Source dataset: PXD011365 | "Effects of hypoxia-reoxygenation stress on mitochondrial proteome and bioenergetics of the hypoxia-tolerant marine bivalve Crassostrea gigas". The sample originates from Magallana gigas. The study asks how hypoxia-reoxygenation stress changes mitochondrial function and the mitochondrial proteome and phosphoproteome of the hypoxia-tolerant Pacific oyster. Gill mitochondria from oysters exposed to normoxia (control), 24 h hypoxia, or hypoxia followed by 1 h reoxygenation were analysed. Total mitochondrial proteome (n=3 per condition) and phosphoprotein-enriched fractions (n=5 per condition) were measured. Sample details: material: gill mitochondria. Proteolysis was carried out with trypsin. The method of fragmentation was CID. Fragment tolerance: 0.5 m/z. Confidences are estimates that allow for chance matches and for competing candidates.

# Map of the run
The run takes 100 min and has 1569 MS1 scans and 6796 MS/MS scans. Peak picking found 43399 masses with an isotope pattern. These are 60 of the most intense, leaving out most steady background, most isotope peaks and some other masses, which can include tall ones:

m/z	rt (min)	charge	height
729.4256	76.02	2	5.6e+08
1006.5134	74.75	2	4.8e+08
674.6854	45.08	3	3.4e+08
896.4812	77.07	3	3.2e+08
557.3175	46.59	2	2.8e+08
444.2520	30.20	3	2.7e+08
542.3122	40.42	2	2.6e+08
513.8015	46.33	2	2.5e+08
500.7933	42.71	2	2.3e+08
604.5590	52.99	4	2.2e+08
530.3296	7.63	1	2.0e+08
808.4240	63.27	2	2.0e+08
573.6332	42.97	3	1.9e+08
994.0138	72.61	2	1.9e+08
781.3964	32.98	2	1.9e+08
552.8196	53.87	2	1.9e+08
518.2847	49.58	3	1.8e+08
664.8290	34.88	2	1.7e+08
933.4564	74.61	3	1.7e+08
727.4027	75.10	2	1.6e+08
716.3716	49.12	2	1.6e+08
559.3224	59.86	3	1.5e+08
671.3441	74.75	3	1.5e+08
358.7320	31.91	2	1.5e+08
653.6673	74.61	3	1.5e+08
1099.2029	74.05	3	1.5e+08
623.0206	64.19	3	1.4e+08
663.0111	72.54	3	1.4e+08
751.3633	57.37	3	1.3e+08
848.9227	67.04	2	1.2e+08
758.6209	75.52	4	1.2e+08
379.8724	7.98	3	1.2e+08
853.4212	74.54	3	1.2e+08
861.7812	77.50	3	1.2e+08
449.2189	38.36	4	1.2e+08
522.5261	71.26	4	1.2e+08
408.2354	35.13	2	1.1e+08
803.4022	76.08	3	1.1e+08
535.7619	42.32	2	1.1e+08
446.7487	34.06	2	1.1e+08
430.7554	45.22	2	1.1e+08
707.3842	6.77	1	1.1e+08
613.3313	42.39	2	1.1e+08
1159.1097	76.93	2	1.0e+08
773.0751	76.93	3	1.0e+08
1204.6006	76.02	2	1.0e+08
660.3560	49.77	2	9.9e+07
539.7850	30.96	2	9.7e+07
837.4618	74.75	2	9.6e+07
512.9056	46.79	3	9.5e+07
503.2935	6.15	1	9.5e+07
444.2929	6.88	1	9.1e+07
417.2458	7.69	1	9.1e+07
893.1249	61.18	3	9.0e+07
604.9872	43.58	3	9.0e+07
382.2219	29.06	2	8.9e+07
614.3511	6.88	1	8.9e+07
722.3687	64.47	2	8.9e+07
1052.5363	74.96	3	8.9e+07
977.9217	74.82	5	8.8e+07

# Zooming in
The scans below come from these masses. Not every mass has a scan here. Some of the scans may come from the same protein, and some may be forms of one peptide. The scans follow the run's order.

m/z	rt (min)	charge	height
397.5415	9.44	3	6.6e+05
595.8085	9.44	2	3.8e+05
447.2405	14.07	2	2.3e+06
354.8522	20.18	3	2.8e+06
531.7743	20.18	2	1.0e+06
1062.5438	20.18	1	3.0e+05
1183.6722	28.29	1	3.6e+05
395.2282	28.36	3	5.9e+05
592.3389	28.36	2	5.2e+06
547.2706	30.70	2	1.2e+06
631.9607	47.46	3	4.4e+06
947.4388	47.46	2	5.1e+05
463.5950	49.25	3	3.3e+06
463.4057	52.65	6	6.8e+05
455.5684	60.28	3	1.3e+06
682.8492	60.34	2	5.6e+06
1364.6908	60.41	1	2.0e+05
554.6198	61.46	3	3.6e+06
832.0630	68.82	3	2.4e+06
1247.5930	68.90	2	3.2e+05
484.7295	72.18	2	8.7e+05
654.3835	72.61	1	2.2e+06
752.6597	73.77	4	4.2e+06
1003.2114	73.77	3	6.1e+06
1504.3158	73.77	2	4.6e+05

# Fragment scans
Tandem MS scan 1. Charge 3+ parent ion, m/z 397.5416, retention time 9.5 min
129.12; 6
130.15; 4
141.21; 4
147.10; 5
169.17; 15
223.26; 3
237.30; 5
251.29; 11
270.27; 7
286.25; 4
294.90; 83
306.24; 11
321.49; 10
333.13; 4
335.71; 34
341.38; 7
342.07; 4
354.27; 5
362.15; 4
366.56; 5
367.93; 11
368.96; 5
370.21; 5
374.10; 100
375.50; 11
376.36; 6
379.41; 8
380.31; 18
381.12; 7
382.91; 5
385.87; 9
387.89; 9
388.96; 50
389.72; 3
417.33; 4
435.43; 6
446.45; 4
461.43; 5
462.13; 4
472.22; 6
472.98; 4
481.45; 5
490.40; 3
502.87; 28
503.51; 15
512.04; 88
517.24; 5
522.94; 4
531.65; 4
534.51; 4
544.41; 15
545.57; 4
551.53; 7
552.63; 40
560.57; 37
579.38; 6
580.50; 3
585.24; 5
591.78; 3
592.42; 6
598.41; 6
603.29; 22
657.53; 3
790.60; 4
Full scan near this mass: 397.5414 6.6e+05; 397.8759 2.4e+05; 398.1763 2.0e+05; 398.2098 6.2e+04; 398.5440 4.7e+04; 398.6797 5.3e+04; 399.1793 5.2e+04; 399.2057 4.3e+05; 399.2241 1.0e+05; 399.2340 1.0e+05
Peak assignments: 141.21 -> a2; 147.10 -> y1; 169.17 -> b2; 270.27 -> b3; 294.90 -> y5^2+; 374.10 -> y10^3+; 461.43 -> y8^2+; 502.87 -> y9-H2O^2+; 512.04 -> y9^2+; 522.94 -> b10^2+; 560.57 -> y10^2+; 603.29 -> b6; 790.60 -> y7
Peptide call: APTMSDDKVVK, probability 0.99
From: Dolichyl-diphosphooligosaccharide--protein glycosyltransferase subunit 2 (CGI_10009177, K1QHM2, Magallana gigas)

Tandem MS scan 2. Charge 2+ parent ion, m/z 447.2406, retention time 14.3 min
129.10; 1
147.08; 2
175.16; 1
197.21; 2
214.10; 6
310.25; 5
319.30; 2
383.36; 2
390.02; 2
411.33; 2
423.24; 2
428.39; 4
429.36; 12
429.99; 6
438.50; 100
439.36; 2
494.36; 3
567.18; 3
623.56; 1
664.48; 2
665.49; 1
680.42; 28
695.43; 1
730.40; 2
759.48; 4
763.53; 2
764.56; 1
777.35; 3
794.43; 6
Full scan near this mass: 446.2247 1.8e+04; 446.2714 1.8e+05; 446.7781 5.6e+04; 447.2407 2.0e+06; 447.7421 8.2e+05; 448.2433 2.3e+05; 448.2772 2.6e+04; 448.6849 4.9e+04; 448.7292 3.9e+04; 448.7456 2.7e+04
Peak assignments: 214.10 -> b2; 310.25 -> y2; 423.24 -> y3; 438.50 -> p-H2O^2+; 494.36 -> y4; 567.18 -> b6-NH3; 680.42 -> y6; 777.35 -> y7-NH3; 794.43 -> y7
Peptide call: VNGEAIYK, probability 0.99
From: alpha-L-fucosidase (A0A8W8MD47, Magallana gigas)

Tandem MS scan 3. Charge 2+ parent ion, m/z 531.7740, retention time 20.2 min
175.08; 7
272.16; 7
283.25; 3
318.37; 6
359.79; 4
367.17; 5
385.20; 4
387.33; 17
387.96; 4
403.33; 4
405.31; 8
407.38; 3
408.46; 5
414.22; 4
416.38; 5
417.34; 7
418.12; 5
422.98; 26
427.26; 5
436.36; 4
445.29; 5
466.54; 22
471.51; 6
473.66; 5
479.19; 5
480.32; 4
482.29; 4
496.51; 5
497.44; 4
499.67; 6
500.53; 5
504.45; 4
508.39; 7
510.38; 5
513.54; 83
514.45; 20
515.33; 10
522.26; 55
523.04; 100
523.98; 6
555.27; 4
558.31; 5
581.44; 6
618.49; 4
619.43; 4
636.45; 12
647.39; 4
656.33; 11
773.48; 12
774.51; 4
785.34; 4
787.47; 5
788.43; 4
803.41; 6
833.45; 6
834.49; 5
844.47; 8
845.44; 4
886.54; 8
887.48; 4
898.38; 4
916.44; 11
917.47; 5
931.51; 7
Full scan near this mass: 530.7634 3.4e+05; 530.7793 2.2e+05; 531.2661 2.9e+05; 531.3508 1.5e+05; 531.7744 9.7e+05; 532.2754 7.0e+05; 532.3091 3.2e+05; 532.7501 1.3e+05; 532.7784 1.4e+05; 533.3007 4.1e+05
Peak assignments: 272.16 -> b3-H2O; 387.33 -> y6^2+; 407.38 -> y3; 422.98 -> y7^2+; 427.26 -> b4; 466.54 -> y8^2+; 508.39 -> y4; 523.04 -> p-H2O^2+; 555.27 -> b5; 618.49 -> y5-H2O; 636.45 -> y5; 656.33 -> b6; 773.48 -> y6; 774.51 -> y6 isotope; 785.34 -> b7-H2O; 803.41 -> b7; 844.47 -> y7; 845.44 -> y7 isotope; 898.38 -> b8-H2O; 916.44 -> b8; 917.47 -> b8 isotope; 931.51 -> y8
Peptide call: MSAHQTFLK, probability 0.99
From: Dolichyl-diphosphooligosaccharide--protein glycosyltransferase subunit 2 (CGI_10009177, K1QHM2, Magallana gigas)

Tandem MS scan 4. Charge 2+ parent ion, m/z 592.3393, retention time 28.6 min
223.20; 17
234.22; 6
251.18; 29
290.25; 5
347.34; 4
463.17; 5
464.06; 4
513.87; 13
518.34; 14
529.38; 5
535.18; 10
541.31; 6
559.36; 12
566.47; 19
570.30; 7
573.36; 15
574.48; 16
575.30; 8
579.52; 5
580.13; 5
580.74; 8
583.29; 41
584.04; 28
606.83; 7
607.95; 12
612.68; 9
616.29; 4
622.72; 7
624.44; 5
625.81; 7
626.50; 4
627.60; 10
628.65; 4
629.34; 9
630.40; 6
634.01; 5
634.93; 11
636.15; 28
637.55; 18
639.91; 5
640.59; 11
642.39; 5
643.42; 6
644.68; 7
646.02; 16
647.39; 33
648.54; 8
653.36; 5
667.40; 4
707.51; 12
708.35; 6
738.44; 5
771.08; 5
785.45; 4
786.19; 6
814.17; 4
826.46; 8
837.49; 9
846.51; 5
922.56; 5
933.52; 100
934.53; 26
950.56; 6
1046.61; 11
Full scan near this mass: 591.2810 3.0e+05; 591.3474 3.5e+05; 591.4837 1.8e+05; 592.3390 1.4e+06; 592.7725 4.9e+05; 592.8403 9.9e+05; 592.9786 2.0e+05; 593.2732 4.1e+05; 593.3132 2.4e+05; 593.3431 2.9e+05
Peak assignments: 223.20 -> a2; 234.22 -> y2; 251.18 -> b2; 347.34 -> y3; 541.31 -> y5-H2O; 559.36 -> y5; 583.29 -> p-H2O^2+; 738.44 -> b7; 837.49 -> b8; 846.51 -> y8; 922.56 -> a9; 933.52 -> y9; 934.53 -> y9 isotope; 950.56 -> b9; 1046.61 -> y10
Peptide call: HISSEAIVLSK, probability 0.99
From: Dolichyl-diphosphooligosaccharide--protein glycosyltransferase subunit 2 (CGI_10009177, K1QHM2, Magallana gigas)

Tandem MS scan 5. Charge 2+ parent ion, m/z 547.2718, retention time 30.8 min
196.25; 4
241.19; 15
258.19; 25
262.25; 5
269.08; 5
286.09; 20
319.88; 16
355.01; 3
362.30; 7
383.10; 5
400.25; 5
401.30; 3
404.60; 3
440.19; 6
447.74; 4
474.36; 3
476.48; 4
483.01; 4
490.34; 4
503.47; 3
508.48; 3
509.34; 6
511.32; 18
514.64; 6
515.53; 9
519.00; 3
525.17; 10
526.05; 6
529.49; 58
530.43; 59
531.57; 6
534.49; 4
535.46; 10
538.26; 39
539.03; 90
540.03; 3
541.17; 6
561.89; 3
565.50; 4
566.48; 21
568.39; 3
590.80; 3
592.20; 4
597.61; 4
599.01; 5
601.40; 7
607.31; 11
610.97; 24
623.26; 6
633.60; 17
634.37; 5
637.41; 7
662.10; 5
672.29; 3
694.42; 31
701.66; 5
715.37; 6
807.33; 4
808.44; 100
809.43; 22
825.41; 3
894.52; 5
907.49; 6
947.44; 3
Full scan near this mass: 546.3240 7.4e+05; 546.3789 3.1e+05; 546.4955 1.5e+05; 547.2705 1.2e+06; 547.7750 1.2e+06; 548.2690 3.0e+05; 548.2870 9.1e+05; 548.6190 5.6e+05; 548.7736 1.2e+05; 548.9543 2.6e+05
Peak assignments: 258.19 -> a2; 262.25 -> y2; 286.09 -> b2; 383.10 -> b3-NH3; 400.25 -> b3; 538.26 -> p-H2O^2+; 601.40 -> b5-NH3; 623.26 -> y5; 694.42 -> y6; 808.44 -> y7; 809.43 -> y7 isotope; 907.49 -> y8; 947.44 -> b8
Peptide call: WVNAM[Oxidation]TIDK, probability 0.99
From: alpha-L-fucosidase (A0A8W8MD47, Magallana gigas)

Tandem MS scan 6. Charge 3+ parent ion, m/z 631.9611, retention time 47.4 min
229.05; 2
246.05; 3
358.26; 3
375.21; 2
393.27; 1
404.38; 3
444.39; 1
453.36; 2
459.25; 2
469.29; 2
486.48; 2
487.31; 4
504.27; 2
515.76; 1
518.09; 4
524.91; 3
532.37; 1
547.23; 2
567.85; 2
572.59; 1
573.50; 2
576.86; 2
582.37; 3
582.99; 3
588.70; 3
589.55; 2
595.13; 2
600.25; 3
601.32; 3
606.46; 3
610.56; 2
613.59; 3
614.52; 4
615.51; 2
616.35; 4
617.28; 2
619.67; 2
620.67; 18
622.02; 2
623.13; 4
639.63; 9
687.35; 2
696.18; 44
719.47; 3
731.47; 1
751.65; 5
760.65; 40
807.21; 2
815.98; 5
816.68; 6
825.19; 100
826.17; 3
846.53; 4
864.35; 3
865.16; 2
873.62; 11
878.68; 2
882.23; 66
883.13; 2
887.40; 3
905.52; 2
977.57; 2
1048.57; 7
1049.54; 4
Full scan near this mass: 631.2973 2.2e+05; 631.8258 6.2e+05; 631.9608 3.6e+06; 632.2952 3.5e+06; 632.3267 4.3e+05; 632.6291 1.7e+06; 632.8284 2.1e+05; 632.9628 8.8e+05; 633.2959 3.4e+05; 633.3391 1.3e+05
Peak assignments: 246.05 -> b2; 358.26 -> b3-NH3; 375.21 -> b3; 404.38 -> y3; 504.27 -> b4; 518.09 -> y8^2+; 606.46 -> y5; 639.63 -> y10^2+; 696.18 -> y11^2+; 719.47 -> y6; 760.65 -> y12^2+; 825.19 -> y13^2+; 882.23 -> y14^2+
Peptide call: MNEEINEEWISDKTR, probability 0.99
From: NADH-ubiquinone oxidoreductase 75 kDa subunit, mitochondrial (A0A8W8M7J7, Magallana gigas)

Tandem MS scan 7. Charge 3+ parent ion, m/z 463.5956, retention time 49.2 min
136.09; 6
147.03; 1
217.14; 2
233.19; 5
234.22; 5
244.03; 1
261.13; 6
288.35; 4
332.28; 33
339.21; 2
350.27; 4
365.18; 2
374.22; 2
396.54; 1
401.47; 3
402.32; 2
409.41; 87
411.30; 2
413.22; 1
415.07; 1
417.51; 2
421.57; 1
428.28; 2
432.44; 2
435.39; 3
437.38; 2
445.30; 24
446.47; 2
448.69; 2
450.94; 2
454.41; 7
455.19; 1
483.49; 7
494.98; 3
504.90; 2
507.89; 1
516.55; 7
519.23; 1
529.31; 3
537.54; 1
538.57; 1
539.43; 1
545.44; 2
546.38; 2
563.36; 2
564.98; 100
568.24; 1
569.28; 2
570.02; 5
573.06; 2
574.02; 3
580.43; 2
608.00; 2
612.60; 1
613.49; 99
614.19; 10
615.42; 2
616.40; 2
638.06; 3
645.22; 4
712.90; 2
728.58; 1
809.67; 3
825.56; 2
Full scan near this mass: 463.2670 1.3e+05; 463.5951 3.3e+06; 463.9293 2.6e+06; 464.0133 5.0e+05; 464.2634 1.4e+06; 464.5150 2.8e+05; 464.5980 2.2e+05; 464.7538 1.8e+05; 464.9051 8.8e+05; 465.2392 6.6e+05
Peak assignments: 233.19 -> a2; 261.13 -> b2; 288.35 -> y2; 401.47 -> y3; 409.41 -> y10^3+; 483.49 -> y8^2+; 494.98 -> b8^2+; 516.55 -> y4; 564.98 -> y9^2+; 580.43 -> b4; 613.49 -> y10^2+; 809.67 -> y7
Peptide call: YPYRPPVDILR, probability 0.99
From: Cytochrome P450 10 (A0A8W8JEE4, Magallana gigas)

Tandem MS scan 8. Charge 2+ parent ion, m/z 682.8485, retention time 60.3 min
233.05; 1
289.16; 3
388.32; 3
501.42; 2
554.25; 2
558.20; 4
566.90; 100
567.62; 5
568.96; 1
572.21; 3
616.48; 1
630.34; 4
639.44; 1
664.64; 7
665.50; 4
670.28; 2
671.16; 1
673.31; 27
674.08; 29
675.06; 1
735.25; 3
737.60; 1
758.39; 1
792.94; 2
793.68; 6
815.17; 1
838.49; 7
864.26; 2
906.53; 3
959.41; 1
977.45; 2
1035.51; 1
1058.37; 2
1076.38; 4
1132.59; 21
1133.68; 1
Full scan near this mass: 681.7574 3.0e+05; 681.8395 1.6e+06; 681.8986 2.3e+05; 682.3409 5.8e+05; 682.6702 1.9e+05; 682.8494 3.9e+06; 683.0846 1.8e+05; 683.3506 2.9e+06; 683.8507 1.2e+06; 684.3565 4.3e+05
Peak assignments: 289.16 -> y2; 388.32 -> y3; 501.42 -> y4; 566.90 -> y9^2+; 572.21 -> b5; 630.34 -> y5; 674.08 -> p-H2O^2+; 735.25 -> b6; 906.53 -> y7; 977.45 -> b8; 1076.38 -> b9; 1132.59 -> y9; 1133.68 -> y9 isotope
Peptide call: TMPELYEIVNR, probability 0.99
From: alpha-L-fucosidase (A0A8W8MPX4, Magallana gigas)

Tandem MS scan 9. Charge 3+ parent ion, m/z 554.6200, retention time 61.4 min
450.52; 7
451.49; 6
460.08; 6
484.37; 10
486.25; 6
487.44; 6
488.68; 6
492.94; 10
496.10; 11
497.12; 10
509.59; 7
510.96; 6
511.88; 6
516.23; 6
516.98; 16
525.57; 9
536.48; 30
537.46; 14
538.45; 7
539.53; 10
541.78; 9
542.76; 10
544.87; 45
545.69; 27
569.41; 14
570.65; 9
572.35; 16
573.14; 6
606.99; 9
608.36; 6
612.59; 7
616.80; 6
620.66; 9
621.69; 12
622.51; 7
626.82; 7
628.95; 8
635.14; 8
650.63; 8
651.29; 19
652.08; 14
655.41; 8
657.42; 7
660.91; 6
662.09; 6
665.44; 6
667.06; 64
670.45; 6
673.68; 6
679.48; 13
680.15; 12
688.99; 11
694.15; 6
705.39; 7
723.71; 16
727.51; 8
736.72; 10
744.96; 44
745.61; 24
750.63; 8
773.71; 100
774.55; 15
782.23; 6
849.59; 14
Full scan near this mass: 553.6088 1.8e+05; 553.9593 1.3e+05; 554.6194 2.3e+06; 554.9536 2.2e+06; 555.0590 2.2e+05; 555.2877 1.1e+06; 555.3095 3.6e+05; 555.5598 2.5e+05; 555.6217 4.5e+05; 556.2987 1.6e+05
Peak assignments: -
Peptide call: no confident match

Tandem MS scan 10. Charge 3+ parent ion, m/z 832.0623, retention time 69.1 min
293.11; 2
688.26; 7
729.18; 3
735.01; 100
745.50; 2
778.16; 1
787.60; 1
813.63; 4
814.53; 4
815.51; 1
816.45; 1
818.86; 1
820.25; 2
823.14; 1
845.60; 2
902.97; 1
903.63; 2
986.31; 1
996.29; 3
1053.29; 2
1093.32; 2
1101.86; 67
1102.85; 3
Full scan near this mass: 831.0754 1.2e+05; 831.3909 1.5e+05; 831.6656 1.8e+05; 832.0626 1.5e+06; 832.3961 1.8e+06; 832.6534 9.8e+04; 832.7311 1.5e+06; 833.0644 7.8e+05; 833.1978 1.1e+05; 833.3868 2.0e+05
Peak assignments: 293.11 -> b2; 688.26 -> y12^2+; 735.01 -> y19^3+; 996.29 -> y17^2+; 1101.86 -> y19^2+
Peptide call: YEPNWDSLDSRPLPAWYDAAK, probability 0.90
From: alpha-L-fucosidase (A0A8W8MPX4, Magallana gigas)

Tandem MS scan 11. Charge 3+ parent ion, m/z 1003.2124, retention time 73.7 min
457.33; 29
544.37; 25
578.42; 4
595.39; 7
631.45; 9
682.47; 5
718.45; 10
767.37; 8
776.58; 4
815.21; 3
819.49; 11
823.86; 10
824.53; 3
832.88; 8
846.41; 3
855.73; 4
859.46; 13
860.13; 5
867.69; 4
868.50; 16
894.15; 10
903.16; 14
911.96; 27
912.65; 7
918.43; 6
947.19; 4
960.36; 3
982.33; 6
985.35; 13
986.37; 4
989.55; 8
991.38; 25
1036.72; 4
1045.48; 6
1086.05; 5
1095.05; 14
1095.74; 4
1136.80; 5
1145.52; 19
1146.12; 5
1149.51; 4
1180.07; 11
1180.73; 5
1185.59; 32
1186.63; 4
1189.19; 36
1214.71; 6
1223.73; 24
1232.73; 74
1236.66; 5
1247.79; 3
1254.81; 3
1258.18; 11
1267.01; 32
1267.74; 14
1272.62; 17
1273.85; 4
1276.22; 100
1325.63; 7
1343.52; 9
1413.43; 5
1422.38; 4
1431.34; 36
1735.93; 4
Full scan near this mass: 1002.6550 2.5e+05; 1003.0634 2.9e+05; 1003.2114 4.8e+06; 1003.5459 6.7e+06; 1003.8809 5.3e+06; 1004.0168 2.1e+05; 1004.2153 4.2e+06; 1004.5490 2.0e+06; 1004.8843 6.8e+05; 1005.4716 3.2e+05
Peak assignments: 457.33 -> y4; 544.37 -> y5; 631.45 -> y6; 718.45 -> y7; 776.58 -> b14^2+; 819.49 -> y8; 832.88 -> b15^2+; 868.50 -> b16^2+; 903.16 -> b17-H2O^2+; 911.96 -> b17^2+; 918.43 -> y9; 989.55 -> y10; 1036.72 -> b20-H2O^2+; 1095.05 -> b21^2+ or y22^2+; 1136.80 -> b22-H2O^2+; 1145.52 -> b22^2+; 1185.59 -> y12; 1186.63 -> y12 isotope; 1189.19 -> b23^2+; 1254.81 -> y13-H2O; 1272.62 -> y13; 1276.22 -> b25^2+; 1422.38 -> b28-H2O^2+; 1431.34 -> b28^2+; 1735.93 -> b16
Peptide call: TLTDNQFHIPVAITLASPVAVTSSSPNVK, probability 0.99
From: Dolichyl-diphosphooligosaccharide--protein glycosyltransferase subunit 2 (CGI_10009177, K1QHM2, Magallana gigas)

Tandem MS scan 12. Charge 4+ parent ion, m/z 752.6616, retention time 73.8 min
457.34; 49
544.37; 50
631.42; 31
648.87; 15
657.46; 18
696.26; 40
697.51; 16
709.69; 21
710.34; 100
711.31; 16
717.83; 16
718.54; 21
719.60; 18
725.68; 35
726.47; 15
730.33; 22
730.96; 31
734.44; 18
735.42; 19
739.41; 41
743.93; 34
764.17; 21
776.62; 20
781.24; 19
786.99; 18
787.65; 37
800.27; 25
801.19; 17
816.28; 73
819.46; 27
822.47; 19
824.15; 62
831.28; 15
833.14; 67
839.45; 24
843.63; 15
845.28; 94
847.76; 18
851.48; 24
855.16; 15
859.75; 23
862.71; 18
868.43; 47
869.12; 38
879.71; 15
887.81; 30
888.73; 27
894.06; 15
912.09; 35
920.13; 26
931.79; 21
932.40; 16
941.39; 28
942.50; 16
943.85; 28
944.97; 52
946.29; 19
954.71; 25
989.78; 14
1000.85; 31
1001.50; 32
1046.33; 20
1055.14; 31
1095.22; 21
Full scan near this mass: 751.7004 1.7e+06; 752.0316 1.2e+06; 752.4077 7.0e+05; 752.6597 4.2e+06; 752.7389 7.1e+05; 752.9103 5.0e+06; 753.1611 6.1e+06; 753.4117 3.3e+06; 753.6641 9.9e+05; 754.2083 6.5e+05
The same neutral mass as scan 11, in a different charge state and at about the same time. Recurring here: scan 11's b15^2+, b16^2+, b17^2+, y4, y5, y6, y7 and y8.
Peak assignments: 457.34 -> y4; 544.37 -> y5; 631.42 -> y6; 718.54 -> y7; 776.62 -> b14^2+; 819.46 -> y8; 833.14 -> b15^2+; 868.43 -> b16^2+; 912.09 -> b17^2+
Peptide call: TLTDNQFHIPVAITLASPVAVTSSSPNVK, probability 0.99
From: Dolichyl-diphosphooligosaccharide--protein glycosyltransferase subunit 2 (CGI_10009177, K1QHM2, Magallana gigas)

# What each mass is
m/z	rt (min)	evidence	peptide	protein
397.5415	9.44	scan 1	APTMSDDKVVK	Dolichyl-diphosphooligosaccharide--protein glycosyltransferase subunit 2 (K1QHM2)
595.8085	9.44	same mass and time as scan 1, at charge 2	APTMSDDKVVK	Dolichyl-diphosphooligosaccharide--protein glycosyltransferase subunit 2 (K1QHM2)
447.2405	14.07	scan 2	VNGEAIYK	alpha-L-fucosidase (A0A8W8MD47)
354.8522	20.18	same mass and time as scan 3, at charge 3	MSAHQTFLK	Dolichyl-diphosphooligosaccharide--protein glycosyltransferase subunit 2 (K1QHM2)
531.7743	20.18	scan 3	MSAHQTFLK	Dolichyl-diphosphooligosaccharide--protein glycosyltransferase subunit 2 (K1QHM2)
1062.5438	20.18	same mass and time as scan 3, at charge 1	MSAHQTFLK	Dolichyl-diphosphooligosaccharide--protein glycosyltransferase subunit 2 (K1QHM2)
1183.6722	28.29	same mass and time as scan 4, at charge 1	HISSEAIVLSK	Dolichyl-diphosphooligosaccharide--protein glycosyltransferase subunit 2 (K1QHM2)
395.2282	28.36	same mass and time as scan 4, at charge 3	HISSEAIVLSK	Dolichyl-diphosphooligosaccharide--protein glycosyltransferase subunit 2 (K1QHM2)
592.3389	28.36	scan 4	HISSEAIVLSK	Dolichyl-diphosphooligosaccharide--protein glycosyltransferase subunit 2 (K1QHM2)
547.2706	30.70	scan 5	WVNAM[Oxidation]TIDK	alpha-L-fucosidase (A0A8W8MD47)
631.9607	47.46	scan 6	MNEEINEEWISDKTR	NADH-ubiquinone oxidoreductase 75 kDa subunit, mitochondrial (A0A8W8M7J7)
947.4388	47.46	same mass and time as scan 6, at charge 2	MNEEINEEWISDKTR	NADH-ubiquinone oxidoreductase 75 kDa subunit, mitochondrial (A0A8W8M7J7)
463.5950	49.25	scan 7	YPYRPPVDILR	Cytochrome P450 10 (A0A8W8JEE4)
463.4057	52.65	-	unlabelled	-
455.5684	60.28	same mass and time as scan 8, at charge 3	TMPELYEIVNR	alpha-L-fucosidase (A0A8W8MPX4)
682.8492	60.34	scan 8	TMPELYEIVNR	alpha-L-fucosidase (A0A8W8MPX4)
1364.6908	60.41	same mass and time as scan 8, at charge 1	TMPELYEIVNR	alpha-L-fucosidase (A0A8W8MPX4)
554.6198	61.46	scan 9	unlabelled	-
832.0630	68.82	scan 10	YEPNWDSLDSRPLPAWYDAAK	alpha-L-fucosidase (A0A8W8MPX4)
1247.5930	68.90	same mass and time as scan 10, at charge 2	YEPNWDSLDSRPLPAWYDAAK	alpha-L-fucosidase (A0A8W8MPX4)
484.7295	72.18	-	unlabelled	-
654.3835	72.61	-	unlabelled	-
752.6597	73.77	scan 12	TLTDNQFHIPVAITLASPVAVTSSSPNVK	Dolichyl-diphosphooligosaccharide--protein glycosyltransferase subunit 2 (K1QHM2)
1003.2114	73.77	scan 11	TLTDNQFHIPVAITLASPVAVTSSSPNVK	Dolichyl-diphosphooligosaccharide--protein glycosyltransferase subunit 2 (K1QHM2)
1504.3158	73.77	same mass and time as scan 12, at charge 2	TLTDNQFHIPVAITLASPVAVTSSSPNVK	Dolichyl-diphosphooligosaccharide--protein glycosyltransferase subunit 2 (K1QHM2)

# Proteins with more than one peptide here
- Scans 1, 3, 4, 11 and 12: 4 peptides of Dolichyl-diphosphooligosaccharide--protein glycosyltransferase subunit 2 (CGI_10009177, K1QHM2, Magallana gigas). These scans cover residues 251-261, 287-315, 338-348 and 489-497 of its 706 residues.
- Scans 2 and 5: 2 peptides of alpha-L-fucosidase (A0A8W8MD47, Magallana gigas). These scans cover residues 284-292 and 355-362 of its 458 residues.
- Scans 8 and 10: 2 peptides of alpha-L-fucosidase (A0A8W8MPX4, Magallana gigas). These scans cover residues 26-46 and 201-211 of its 547 residues.